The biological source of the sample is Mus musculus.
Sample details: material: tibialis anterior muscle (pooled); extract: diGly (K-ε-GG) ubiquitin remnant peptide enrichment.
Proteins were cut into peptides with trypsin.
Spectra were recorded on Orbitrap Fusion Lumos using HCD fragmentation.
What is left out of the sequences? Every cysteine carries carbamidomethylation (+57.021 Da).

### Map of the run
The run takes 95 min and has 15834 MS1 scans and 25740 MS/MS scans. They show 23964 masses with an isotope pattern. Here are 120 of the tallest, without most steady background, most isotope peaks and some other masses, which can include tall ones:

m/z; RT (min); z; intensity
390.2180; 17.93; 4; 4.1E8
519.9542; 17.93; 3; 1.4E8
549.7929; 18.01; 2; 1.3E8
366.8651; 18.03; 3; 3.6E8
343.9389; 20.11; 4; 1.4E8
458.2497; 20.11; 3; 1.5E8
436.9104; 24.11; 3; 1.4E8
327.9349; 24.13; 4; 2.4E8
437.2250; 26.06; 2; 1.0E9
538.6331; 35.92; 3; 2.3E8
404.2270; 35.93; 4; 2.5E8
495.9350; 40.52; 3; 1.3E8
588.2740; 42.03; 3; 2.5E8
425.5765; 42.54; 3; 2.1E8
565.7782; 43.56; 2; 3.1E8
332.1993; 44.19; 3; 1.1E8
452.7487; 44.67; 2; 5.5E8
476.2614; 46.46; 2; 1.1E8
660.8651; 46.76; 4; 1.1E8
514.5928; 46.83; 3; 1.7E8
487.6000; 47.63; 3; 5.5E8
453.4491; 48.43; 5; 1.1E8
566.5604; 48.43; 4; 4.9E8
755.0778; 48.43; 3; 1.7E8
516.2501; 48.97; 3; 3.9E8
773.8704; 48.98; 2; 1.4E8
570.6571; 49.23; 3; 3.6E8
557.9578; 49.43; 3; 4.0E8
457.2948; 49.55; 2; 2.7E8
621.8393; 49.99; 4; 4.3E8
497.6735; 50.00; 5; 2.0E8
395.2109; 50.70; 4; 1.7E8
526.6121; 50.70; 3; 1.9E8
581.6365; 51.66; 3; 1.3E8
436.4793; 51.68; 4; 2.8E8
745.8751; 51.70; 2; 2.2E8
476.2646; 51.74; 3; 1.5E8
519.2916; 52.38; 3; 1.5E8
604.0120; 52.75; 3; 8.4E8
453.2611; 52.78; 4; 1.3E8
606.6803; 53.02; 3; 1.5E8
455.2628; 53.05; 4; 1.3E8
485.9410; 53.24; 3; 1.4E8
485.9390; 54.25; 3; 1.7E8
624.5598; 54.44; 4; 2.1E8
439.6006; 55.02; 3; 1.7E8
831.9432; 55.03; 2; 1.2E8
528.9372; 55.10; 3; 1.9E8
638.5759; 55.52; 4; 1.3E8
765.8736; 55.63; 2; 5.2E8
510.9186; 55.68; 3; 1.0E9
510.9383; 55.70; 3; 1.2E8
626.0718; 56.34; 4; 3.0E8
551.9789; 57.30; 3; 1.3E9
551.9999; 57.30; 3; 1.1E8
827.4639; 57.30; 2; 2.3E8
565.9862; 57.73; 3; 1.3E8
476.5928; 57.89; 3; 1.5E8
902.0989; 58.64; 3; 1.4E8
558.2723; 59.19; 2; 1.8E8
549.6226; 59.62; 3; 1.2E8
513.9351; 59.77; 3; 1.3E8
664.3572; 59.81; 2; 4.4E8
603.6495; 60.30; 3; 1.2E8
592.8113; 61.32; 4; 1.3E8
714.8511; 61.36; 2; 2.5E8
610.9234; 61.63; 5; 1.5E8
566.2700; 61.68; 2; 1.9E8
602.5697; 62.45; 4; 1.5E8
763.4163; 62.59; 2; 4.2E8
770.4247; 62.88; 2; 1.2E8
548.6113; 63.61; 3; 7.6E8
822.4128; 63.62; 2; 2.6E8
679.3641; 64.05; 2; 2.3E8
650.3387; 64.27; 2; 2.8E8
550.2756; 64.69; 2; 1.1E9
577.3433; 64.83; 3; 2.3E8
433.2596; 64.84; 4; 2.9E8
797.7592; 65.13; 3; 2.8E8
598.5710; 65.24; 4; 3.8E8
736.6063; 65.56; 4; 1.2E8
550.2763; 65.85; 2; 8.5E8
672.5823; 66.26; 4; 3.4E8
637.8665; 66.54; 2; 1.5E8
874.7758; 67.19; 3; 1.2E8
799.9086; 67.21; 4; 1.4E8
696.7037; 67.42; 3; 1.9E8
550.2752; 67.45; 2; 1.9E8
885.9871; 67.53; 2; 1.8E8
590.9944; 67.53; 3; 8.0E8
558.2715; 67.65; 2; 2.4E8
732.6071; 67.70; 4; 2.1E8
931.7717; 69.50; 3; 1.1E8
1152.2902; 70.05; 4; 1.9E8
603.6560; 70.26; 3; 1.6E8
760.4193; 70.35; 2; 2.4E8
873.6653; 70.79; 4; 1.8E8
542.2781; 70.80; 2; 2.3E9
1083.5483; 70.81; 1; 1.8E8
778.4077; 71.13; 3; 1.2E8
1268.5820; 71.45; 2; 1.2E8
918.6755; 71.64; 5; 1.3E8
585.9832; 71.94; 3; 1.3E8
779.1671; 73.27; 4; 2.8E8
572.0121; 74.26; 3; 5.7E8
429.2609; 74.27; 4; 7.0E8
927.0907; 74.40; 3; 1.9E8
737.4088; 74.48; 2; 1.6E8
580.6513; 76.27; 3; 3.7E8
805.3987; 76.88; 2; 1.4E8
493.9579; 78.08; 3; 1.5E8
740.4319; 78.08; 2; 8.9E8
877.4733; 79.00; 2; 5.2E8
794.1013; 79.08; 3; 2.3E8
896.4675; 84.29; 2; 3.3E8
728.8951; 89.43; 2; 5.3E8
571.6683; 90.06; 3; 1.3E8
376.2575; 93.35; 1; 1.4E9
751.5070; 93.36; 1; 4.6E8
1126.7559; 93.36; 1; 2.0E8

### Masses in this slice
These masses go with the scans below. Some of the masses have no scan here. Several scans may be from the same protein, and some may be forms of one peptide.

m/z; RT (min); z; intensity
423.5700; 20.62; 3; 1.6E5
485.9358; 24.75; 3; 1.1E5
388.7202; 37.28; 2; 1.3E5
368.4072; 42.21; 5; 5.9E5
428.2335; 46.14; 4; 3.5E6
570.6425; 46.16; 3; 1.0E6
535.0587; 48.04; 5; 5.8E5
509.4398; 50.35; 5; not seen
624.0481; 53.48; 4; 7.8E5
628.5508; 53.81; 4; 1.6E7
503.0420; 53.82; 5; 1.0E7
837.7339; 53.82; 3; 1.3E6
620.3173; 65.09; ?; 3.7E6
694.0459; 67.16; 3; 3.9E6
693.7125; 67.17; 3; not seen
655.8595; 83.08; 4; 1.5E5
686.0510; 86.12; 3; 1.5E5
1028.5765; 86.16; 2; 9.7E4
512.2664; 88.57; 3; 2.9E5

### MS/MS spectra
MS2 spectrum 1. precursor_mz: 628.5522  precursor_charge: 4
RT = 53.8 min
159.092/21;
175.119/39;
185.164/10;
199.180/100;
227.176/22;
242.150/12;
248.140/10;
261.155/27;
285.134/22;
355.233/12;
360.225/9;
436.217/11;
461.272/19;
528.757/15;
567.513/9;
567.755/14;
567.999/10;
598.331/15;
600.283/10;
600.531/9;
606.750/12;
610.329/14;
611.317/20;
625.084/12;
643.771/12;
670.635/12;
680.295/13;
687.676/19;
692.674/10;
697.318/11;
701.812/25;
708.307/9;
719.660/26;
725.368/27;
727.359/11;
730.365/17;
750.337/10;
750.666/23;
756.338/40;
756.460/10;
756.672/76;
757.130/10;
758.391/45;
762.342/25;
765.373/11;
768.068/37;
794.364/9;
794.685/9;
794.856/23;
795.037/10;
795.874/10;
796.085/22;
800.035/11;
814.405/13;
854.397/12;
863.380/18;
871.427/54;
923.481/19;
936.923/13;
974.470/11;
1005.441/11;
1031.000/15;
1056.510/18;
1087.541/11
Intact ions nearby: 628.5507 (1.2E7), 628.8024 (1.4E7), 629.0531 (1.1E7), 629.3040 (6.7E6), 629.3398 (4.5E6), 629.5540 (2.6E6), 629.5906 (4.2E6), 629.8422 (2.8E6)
Identified fragments: 199.180 [a2] | 871.427 [y8] | 261.155 [y2] | 719.660 [y19(3+)] | 762.342 [y20(3+)] | 701.812 [y14(2+)] | 794.856 [y15(2+)] | 227.176 [b2] | 285.134 [int FH] | 159.092 [Imm-W] | 923.481 [b7] | 461.272 [y4] | 863.380 [y16(2+)] | 1056.510 [y10] | 528.757 [y10(2+)] | 598.331 [y5] | 814.405 [y7] | 936.923 [y17(2+)] | 670.635 [y18(3+)] | 242.150 [int IQ] | 355.233 [b3] | 854.397 [y8-17] | 436.217 [y8(2+)] | 800.035 [y21(3+)] | 1005.441 [y18(2+)] | 600.283 [y21(4+)] | 360.225 [y3] | 600.531 [y21(4+) iso1]
Sequence: LIQFHFHWGSSDGQGSEHTVNK
Confidence in the match: very high
From: Carbonic anhydrase 2 (Ca2, P00920)

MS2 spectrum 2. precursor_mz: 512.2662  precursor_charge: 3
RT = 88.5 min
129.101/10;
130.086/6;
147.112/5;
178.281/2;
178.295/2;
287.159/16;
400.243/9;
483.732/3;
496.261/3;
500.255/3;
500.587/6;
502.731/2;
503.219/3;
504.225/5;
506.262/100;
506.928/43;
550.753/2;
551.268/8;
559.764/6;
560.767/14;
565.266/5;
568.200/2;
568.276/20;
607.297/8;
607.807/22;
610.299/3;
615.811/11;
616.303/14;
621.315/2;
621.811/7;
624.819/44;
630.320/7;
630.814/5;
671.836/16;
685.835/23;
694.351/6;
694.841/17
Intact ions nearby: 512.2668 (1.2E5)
Identified fragments: none made
Sequence: unknown

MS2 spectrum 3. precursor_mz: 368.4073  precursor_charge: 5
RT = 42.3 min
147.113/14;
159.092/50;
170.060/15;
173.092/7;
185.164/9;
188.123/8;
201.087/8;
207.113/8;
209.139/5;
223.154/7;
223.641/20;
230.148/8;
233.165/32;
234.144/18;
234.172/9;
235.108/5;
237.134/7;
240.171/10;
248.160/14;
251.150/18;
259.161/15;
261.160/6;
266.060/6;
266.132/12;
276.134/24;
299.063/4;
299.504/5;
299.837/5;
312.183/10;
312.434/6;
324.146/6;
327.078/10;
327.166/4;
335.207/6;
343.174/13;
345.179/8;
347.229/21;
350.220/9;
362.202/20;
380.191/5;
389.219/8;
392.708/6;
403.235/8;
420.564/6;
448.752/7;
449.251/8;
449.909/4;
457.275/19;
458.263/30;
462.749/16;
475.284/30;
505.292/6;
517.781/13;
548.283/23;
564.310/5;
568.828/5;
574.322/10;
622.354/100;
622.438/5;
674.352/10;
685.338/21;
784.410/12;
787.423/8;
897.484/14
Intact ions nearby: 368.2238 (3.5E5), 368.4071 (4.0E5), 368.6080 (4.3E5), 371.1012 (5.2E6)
Identified fragments: 159.092 [Imm-W] | 548.283 [y4] | 685.338 [y5] | 362.202 [y3] | 462.749 [b8-17(2+)] | 248.160 [y2] | 147.113 [y1] | 897.484 [y7] | 343.174 [y5(2+)] | 517.781 [y8(2+)] | 266.132 [y4-17(2+)] | 784.410 [y6] | 574.322 [y9(2+)] | 674.352 [y11(2+)] | 240.171 [b2-17] | 350.220 [int HLV] | 230.148 [y2-18] | 403.235 [b3-17] | 449.251 [y7(2+)] | 345.179 [y3-17] | 787.423 [b7-17] | 173.092 [y3-17(2+)] | 392.708 [y6(2+)] | 299.837 [y7(3+)] | 568.828 [b10-17(2+)] | 380.191 [int ELH] | 449.909 [y11(3+)]
Sequence: KKYAAELHLVHWNTK
Confidence in the match: very high
From: Carbonic anhydrase 2 (Ca2, P00920)

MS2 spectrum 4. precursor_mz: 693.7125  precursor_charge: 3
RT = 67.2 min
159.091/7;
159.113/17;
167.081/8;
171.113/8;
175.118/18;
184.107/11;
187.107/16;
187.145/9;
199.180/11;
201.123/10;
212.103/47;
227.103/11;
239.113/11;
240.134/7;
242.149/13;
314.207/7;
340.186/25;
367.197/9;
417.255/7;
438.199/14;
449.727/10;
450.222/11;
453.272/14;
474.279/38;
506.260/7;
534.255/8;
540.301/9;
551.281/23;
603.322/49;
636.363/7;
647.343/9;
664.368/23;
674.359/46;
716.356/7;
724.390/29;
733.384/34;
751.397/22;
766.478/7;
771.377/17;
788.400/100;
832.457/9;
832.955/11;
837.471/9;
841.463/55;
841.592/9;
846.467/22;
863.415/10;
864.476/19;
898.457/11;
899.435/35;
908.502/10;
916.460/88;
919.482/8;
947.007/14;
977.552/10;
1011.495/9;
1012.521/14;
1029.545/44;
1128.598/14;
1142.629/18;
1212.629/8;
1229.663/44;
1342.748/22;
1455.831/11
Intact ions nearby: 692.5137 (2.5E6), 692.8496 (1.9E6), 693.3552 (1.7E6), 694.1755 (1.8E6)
Identified fragments: 788.400 [y6] | 916.460 [y7] | 841.463 [y14(2+)] | 603.322 [y4] | 212.103 [int PN] | 674.359 [y5] | 1229.663 [y10] | 1029.545 [y8] | 474.279 [y3] | 899.435 [y7-17] | 340.186 [int PEL] | 664.368 [int PNPELL] | 551.281 [int PNPEL] | 1342.748 [y11] | 1142.629 [y9] | 175.118 [y1] | 771.377 [y6-17] | 159.113 [a2] | 187.107 [b2] | 453.272 [int PELL] | 947.007 [y16(2+)] | 438.199 [int PNPE] | 1012.521 [y8-17] | 242.149 [int LQ] | 450.222 [y7-17(2+)] | 227.103 [int PE] | 898.457 [y7-18] | 184.107 [int PN-28] | 1455.831 [y12] | 832.955 [y14-17(2+)] | 201.123 [int LS] | 449.727 [y7-18(2+)] | 832.457 [b8-18] | 540.301 [int PELLS] | 919.482 [b9-18] | 1212.629 [y10-17] | 417.255 [y2] | 314.207 [int LLS]
Sequence: VSPNPELLSLLQNAEGK(gg)R
Confidence in the match: very high
From: Synaptopodin-2 (Synpo2, Q91YE8)

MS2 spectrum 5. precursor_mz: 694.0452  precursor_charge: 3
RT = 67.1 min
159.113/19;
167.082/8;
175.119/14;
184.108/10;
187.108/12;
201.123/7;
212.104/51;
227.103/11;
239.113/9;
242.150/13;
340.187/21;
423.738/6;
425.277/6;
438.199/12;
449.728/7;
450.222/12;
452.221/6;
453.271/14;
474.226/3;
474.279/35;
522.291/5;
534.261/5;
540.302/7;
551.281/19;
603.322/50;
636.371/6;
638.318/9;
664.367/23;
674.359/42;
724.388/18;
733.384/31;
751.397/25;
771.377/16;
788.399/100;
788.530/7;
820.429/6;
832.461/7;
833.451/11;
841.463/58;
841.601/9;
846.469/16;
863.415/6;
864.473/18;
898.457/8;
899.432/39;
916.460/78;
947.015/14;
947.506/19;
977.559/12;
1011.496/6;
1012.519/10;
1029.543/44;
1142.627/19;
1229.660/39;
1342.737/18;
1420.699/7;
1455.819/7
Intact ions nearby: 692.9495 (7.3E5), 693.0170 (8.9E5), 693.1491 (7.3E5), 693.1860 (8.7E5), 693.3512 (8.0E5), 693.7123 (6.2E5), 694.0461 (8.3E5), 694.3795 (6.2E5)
Identified fragments: 788.399 [y6] | 916.460 [y7] | 841.463 [y14(2+)] | 212.104 [int PN] | 603.322 [y4] | 1029.543 [y8] | 674.359 [y5] | 899.432 [y7-17] | 1229.660 [y10] | 474.279 [y3] | 664.367 [int PNPELL] | 340.187 [int PEL] | 1142.627 [y9] | 551.281 [int PNPEL] | 159.113 [a2] | 1342.737 [y11] | 771.377 [y6-17] | 947.015 [y16(2+)] | 175.119 [y1] | 453.271 [int PELL] | 242.150 [int LQ] | 187.108 [b2] | 450.222 [y7-17(2+)] | 438.199 [int PNPE] | 227.103 [int PE] | 184.108 [int PN-28] | 1012.519 [y8-17] | 898.457 [y7-18] | 832.461 [b8-18] | 449.728 [y7-18(2+)] | 201.123 [int LS] | 1455.819 [y12] | 540.302 [int PELLS]
Sequence: VSPNPELLSLLQNAEGK(gg)R selected as M+1
Confidence in the match: very high
From: Synaptopodin-2 (Synpo2, Q91YE8)

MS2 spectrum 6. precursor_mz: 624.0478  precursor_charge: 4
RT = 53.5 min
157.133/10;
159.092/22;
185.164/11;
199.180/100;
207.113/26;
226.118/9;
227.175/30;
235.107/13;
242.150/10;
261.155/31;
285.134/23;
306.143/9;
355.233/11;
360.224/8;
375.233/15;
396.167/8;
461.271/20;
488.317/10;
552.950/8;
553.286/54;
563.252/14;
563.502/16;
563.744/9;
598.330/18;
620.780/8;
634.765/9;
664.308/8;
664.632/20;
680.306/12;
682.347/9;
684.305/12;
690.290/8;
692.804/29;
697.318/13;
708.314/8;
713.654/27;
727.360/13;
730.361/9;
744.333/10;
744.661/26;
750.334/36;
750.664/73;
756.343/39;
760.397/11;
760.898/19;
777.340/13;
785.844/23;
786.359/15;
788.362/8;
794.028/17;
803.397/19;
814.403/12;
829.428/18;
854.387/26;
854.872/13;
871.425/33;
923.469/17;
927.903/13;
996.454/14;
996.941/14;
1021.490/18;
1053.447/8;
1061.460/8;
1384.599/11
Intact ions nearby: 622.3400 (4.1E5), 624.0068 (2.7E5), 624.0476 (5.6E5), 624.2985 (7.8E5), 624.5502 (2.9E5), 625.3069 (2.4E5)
Relative to scan 1, the neutral mass is about 18.02 Da lighter. Recurring here: that scan's b2, b3, y2, y3, y4, y5, y7 and y8. Moved by the same mass, divided by the ion's charge: scan 1's y14(2+) to 692.804, y15(2+) to 785.844, y16(2+) to 854.387, y17(2+) to 927.903, y18(2+) to 996.454.
Identified fragments: 199.180 [a2] | 756.343 [y20(3+)] | 871.425 [y8] | 261.155 [y2] | 227.175 [b2] | 692.804 [y14(2+)] | 713.654 [y19(3+)] | 854.387 [y16(2+)] | 285.134 [int FH] | 785.844 [y15(2+)] | 159.092 [Imm-W] | 664.632 [y18(3+)] | 461.271 [y4] | 598.330 [y5] | 794.028 [y21(3+)] | 996.454 [y18(2+)] | 727.360 [y6] | 927.903 [y17(2+)] | 777.340 [y15-17(2+)] | 684.305 [y14-17(2+)] | 814.403 [y7] | 355.233 [b3] | 1384.599 [y14] | 242.150 [int IQ] | 1061.460 [y19-17(2+)] | 664.308 [y13(2+)] | 620.780 [y12(2+)] | 360.224 [y3]
Sequence: LIQFHFHWGSSD(-h2o)GQGSEHTVNK
Confidence in the match: low
Also possible: LIQFHFHWGSS(-h2o)DGQGSEHTVNK (very low)
Too few site-determining ions to place the modification firmly.
From: Carbonic anhydrase 2 (Ca2, P00920)

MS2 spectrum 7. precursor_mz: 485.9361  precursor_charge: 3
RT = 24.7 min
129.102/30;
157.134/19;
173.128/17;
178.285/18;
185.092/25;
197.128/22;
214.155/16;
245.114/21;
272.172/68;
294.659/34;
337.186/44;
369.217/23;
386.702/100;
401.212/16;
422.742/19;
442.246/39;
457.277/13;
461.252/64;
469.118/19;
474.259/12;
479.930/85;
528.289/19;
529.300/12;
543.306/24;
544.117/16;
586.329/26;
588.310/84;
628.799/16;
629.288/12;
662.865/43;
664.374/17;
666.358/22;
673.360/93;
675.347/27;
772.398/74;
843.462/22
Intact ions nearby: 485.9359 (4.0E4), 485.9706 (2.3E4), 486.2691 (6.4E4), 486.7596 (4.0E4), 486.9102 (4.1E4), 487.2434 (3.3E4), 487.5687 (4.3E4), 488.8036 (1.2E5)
Identified fragments: 673.360 [y6] | 479.930 [p-18(3+)] | 272.172 [y2] | 337.186 [y6(2+)] | 586.329 [y5] | 543.306 [y9(2+)] | 843.462 [y8] | 666.358 [b5-18] | 528.289 [b9(2+)] | 664.374 [y11(2+)] | 401.212 [y3] | 214.155 [a2] | 529.300 [y4]
Sequence: QLEK(gg)AVSGKEPR
Confidence in the match: very high
From: 26S proteasome non-ATPase regulatory subunit 3 (Psmd3, P14685)

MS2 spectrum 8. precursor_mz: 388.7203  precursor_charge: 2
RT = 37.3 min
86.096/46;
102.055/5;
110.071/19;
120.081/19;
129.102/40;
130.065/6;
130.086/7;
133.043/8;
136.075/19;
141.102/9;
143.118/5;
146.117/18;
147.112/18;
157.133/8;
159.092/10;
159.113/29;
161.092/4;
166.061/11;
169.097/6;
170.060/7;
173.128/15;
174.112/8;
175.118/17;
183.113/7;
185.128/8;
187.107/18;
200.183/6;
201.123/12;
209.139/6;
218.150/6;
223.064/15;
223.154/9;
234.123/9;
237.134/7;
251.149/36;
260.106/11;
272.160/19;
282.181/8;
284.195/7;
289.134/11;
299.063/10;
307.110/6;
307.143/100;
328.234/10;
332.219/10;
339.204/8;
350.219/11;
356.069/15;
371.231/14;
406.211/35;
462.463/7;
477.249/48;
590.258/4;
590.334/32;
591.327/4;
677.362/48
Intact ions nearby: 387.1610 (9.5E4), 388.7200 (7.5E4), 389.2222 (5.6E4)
Identified fragments: 477.249 [y4] | 86.096 [Imm-L/I] | 129.102 [y1-18] | 406.211 [y3] | 590.334 [y5] | 159.113 [a2] | 187.107 [b2] | 147.112 [y1] | 371.231 [b4] | 133.043 [Imm-C(cam)] | 282.181 [b3-18] | 130.086 [y1-17] | 284.195 [int VIA] | 169.097 [b2-18]
Sequence: SVIACVK
Confidence in the match: moderate
Also possible: SVIAVCK (very low)
These differ by one swap of neighbours.
From: CST complex subunit CTC1 (Ctc1, Q5SUQ9), if the peptide is right

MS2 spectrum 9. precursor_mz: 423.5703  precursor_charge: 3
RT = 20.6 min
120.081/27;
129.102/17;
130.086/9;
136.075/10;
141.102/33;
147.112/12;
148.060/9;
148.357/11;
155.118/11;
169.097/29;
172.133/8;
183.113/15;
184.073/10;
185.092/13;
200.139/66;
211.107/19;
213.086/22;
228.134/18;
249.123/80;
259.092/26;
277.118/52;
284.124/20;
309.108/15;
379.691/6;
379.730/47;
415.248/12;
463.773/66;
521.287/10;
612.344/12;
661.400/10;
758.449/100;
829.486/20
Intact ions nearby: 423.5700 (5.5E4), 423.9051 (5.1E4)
Identified fragments: 758.449 [y6] | 200.139 [a2] | 463.773 [y8(2+)] | 379.730 [y6(2+)] | 141.102 [int PA-28] | 169.097 [int PA] | 213.086 [int DP] | 829.486 [y7] | 284.124 [int DPA] | 211.107 [b2-17] | 228.134 [b2] | 129.102 [y1-18] | 185.092 [int PS] | 612.344 [int PSK(gg)GK] | 147.112 [y1] | 415.248 [y7(2+)] | 521.287 [y9(2+)] | 661.400 [y5] | 130.086 [y1-17]
Sequence: NLDPAPSK(gg)GKK
Confidence in the match: moderate
Also possible: NLDPAPSKGK(gg)K (very low)
Too few site-determining ions to place the modification firmly.
From: Solute carrier family 37 (glucose-6-phosphate transporter), member 4 (Slc37a4, A0A1L1SUI3)

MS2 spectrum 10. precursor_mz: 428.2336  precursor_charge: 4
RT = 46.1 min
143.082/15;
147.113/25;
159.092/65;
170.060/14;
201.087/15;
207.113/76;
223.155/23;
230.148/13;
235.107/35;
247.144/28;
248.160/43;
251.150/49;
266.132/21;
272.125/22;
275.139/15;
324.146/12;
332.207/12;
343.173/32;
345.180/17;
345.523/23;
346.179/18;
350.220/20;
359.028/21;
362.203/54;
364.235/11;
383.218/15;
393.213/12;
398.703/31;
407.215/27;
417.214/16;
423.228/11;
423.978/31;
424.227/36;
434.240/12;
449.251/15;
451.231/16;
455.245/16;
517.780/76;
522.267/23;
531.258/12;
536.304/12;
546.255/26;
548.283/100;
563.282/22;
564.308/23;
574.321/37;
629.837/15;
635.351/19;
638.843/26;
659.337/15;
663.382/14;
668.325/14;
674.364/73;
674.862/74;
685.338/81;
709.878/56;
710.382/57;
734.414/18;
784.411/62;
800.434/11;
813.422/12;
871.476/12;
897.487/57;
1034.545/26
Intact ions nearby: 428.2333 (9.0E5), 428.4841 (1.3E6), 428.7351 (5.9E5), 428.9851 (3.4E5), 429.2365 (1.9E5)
Compared with scan 3, this peptide measures about 128.09 Da lighter. The peaks in common include scan 3's y5, y5(2+), y6, y7, y7(2+), y8(2+), y9(2+) and y11(2+).
Identified fragments: 548.283 [y4] | 685.338 [y5] | 207.113 [int YA-28] | 517.780 [y8(2+)] | 674.862 [b11(2+)] | 674.364 [y11(2+)] | 159.092 [Imm-W] | 784.411 [y6] | 897.487 [y7] | 710.382 [y12(2+) iso1] | 709.878 [y12(2+)] | 362.203 [y3] | 251.150 [int LH] | 248.160 [y2] | 574.321 [y9(2+)] | 424.227 [p-17(4+) iso1] | 235.107 [int YA] | 343.173 [y5(2+)] | 423.978 [p-17(4+)] | 398.703 [b7-17(2+)] | 407.215 [b7(2+)] | 546.255 [b5-17] | 638.843 [y10(2+)] | 1034.545 [y8] | 147.113 [y1] | 345.523 [y8(3+)] | 223.155 [int LH-28] | 563.282 [b5] | 272.125 [int AAE] | 266.132 [y4-17(2+)] | 350.220 [int HLV] | 346.179 [b3-17] | 345.180 [y3-17] | 451.231 [int AELH] | 455.245 [b8-17(2+)] | 417.214 [b4-17] | 629.837 [y10-18(2+)] | 143.082 [int AA] | 659.337 [b6-17] | 201.087 [int AE] | 383.218 [y9(3+)] | 449.251 [y7(2+)] | 275.139 [b2-17] | 230.148 [y2-18] | 434.240 [b4] | 813.422 [b7] | 531.258 [y4-17] | 324.146 [int HW] | 364.235 [int LHL]
Sequence: KYAAELHLVHWNTK
Confidence in the match: very high
From: Carbonic anhydrase 2 (Ca2, P00920)

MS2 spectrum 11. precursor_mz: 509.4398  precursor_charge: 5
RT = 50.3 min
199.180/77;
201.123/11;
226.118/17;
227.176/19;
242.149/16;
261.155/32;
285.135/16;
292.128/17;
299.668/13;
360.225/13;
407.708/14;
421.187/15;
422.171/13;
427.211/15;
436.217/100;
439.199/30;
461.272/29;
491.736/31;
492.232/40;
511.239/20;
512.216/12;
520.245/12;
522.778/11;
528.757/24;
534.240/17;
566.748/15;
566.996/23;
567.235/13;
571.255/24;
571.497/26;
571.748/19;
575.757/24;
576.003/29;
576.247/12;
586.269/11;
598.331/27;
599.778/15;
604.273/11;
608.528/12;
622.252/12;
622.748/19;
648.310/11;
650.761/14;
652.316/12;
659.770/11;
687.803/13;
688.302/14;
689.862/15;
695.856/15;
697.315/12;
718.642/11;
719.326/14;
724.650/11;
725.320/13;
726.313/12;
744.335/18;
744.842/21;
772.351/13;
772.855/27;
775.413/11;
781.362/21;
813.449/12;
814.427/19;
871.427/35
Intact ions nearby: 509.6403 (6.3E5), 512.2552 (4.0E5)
Identified fragments: 436.217 [y8(2+)] | 199.180 [a2] | 871.427 [y8] | 261.155 [y2] | 491.736 [y9-17(2+)] | 461.272 [y4] | 772.855 [b13(2+)] | 598.331 [y5] | 528.757 [y10(2+)] | 744.842 [b12(2+) iso1] | 227.176 [b2] | 744.335 [b12(2+)] | 427.211 [y8-18(2+)] | 407.708 [y7(2+)] | 299.668 [y5(2+)] | 360.225 [y3] | 520.245 [y10-17(2+)] | 586.269 [y11(2+)]
Sequence: LIQFHFHW(diox)GSSDGQGSEHTVNK
Confidence in the match: very low
From: Carbonic anhydrase 2 (Ca2, P00920), if the peptide is right

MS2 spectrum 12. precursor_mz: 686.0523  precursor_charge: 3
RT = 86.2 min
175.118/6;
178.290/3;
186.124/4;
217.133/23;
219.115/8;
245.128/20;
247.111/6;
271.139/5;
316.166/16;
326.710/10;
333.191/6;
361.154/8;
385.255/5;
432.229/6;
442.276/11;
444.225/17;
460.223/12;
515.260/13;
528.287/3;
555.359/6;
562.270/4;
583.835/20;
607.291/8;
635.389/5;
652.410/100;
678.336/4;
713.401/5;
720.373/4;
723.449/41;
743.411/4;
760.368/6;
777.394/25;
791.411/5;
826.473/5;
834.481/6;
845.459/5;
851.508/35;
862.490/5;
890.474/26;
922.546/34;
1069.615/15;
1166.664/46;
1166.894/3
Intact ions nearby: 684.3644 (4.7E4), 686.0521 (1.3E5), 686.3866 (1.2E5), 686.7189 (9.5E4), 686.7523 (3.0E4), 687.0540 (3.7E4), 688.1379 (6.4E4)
Identified fragments: 652.410 [y6] | 1166.664 [y11] | 723.449 [y7] | 851.508 [y8] | 922.546 [y9] | 890.474 [b8] | 777.394 [b7] | 217.133 [int PF-28] | 583.835 [y11(2+)] | 245.128 [int PF] | 444.225 [int PFAQ] | 316.166 [int PFA] | 1069.615 [y10] | 515.260 [int PFAQA] | 460.223 [b4] | 442.276 [y4] | 326.710 [y6(2+)] | 361.154 [b3] | 607.291 [b5] | 219.115 [a2] | 760.368 [b7-17] | 247.111 [b2] | 555.359 [y5] | 834.481 [y8-17] | 175.118 [y1] | 432.229 [a4] | 713.401 [b7-64] | 385.255 [y3] | 635.389 [y6-17] | 271.139 [int AQA] | 720.373 [b6]
Sequence: M(ox)VNVFLGIPFAQAPLGPLR
Confidence in the match: very high
From: Carboxylesterase 3A (Ces3a, Q63880)

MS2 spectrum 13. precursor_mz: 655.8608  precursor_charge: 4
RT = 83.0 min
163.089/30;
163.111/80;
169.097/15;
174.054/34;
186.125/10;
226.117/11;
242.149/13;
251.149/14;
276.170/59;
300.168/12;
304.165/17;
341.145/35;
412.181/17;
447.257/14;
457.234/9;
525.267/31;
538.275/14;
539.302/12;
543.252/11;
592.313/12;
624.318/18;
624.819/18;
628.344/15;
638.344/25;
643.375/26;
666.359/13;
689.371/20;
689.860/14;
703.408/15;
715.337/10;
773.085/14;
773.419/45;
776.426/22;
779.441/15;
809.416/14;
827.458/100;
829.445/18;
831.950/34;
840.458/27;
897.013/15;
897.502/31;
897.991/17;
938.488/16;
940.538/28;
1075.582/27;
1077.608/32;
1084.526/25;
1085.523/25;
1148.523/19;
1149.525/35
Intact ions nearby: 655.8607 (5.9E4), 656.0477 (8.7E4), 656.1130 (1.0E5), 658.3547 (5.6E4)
Identified fragments: 827.458 [y8] | 276.170 [a2] | 341.145 [int PAGD] | 831.950 [b15-18(2+)] | 1077.608 [y10] | 897.502 [b16(2+)] | 525.267 [int PAGDAL] | 163.089 [a1] | 940.538 [y9] | 840.458 [y15(2+)] | 643.375 [y6] | 776.426 [y14(2+)] | 304.165 [b2] | 412.181 [int PAGDA] | 897.013 [y16(2+)] | 447.257 [y4] | 773.085 [y22(3+)] | 539.302 [y10(2+)] | 226.117 [int PAG] | 715.337 [b7]
Sequence: W(kyn)LPAGDALLQM(ox)ITIHLPSPVTAQK
Confidence in the match: low
From: Elongation factor 2 (Eef2, P58252), if the peptide is right

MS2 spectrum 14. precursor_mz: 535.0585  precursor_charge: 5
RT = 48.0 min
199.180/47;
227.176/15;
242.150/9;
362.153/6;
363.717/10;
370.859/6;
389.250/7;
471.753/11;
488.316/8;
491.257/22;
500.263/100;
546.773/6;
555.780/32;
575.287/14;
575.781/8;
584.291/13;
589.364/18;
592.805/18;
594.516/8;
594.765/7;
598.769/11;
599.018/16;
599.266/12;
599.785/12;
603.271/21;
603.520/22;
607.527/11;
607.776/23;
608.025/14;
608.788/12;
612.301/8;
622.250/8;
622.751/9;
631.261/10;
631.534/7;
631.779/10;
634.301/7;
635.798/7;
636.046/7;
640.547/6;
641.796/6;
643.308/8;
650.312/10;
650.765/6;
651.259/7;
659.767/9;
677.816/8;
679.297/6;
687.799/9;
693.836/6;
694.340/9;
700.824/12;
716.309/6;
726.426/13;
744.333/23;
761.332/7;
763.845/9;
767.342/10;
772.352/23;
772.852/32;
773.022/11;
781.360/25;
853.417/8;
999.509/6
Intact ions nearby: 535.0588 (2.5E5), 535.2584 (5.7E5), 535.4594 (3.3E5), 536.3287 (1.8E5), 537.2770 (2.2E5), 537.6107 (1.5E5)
Identified fragments: 500.263 [y9(2+)] | 199.180 [a2] | 772.852 [b13(2+)] | 555.780 [y10-17(2+)] | 744.333 [b12(2+)] | 491.257 [y9-18(2+)] | 589.364 [y5] | 592.805 [y11(2+)] | 227.176 [b2] | 584.291 [y11-17(2+)] | 726.426 [y6] | 599.785 [b9(2+)] | 773.022 [y20(3+)] | 471.753 [y8(2+)] | 650.312 [y12(2+)] | 363.717 [y6(2+)] | 694.340 [y13(2+) iso1] | 242.150 [int IQ] | 763.845 [b13-18(2+)] | 677.816 [b11-18(2+)] | 643.308 [b10(2+)] | 488.316 [y4] | 389.250 [y3] | 634.301 [b10-18(2+)] | 999.509 [y9] | 693.836 [y13(2+)] | 641.796 [y12-17(2+)]
Sequence: LIQFHFHW(diox)GSSDGQGSEHTVNKK
Confidence in the match: moderate
From: Carbonic anhydrase 2 (Ca2, P00920), if the peptide is right

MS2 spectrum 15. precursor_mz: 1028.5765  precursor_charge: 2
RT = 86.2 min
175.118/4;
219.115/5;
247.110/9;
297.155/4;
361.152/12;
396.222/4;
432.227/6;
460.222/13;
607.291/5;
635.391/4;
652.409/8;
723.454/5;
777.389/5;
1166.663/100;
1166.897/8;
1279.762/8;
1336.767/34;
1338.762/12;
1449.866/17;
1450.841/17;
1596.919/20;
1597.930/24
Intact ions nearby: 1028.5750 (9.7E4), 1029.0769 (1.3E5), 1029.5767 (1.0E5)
Same neutral mass as scan 12, in a different charge state and at about the same time. The peaks in common include that scan's b3, b4, b5, b7, y1, y6, y7 and y11.
Identified fragments: 1166.663 [y11] | 1336.767 [y13] | 1597.930 [y15 iso1] | 1596.919 [y15] | 1449.866 [y14] | 460.222 [b4] | 361.152 [b3] | 247.110 [b2] | 652.409 [y6] | 1279.762 [y12] | 432.227 [a4] | 723.454 [y7] | 607.291 [b5] | 777.389 [b7] | 219.115 [a2] | 297.155 [b3-64] | 396.222 [b4-64] | 175.118 [y1] | 635.391 [y6-17]
Sequence: M(ox)VNVFLGIPFAQAPLGPLR
Confidence in the match: very high
From: Carboxylesterase 3A (Ces3a, Q63880)

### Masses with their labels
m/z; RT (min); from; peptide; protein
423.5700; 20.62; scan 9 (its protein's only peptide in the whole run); NLDPAPSK(gg)GKK (site uncertain); Slc37a4 (rests on one peptide)
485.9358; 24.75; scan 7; QLEK(gg)AVSGKEPR; Psmd3
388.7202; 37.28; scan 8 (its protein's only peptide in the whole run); SVIACVK (uncertain); Ctc1, if the peptide is right (rests on one peptide)
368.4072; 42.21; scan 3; KKYAAELHLVHWNTK; Ca2
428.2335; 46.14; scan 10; KYAAELHLVHWNTK; Ca2
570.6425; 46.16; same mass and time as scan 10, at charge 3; KYAAELHLVHWNTK; Ca2
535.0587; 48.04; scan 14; LIQFHFHW(diox)GSSDGQGSEHTVNKK (uncertain); Ca2, if the peptide is right
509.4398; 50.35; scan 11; LIQFHFHW(diox)GSSDGQGSEHTVNK (only a guess); Ca2, if the peptide is right
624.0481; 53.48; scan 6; LIQFHFHWGSSD(-h2o)GQGSEHTVNK (site uncertain); Ca2
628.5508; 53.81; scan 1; LIQFHFHWGSSDGQGSEHTVNK; Ca2
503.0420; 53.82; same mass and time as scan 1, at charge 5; LIQFHFHWGSSDGQGSEHTVNK; Ca2
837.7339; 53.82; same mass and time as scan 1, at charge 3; LIQFHFHWGSSDGQGSEHTVNK; Ca2
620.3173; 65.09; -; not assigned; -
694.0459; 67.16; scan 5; VSPNPELLSLLQNAEGK(gg)R selected as M+1; Synpo2
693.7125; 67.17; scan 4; VSPNPELLSLLQNAEGK(gg)R; Synpo2
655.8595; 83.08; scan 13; W(kyn)LPAGDALLQM(ox)ITIHLPSPVTAQK (only a guess); Eef2, if the peptide is right
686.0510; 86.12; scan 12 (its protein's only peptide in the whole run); M(ox)VNVFLGIPFAQAPLGPLR; Ces3a (rests on one peptide)
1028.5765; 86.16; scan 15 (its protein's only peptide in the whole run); M(ox)VNVFLGIPFAQAPLGPLR; Ces3a (rests on one peptide)
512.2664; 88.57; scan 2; not assigned; -

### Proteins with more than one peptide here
- Scans 1, 3, 6 and 10: 3 peptides of Carbonic anhydrase 2 (Ca2, P00920). These scans cover residues 90-126 of its 260 residues. Scans 11 and 14 may belong here too.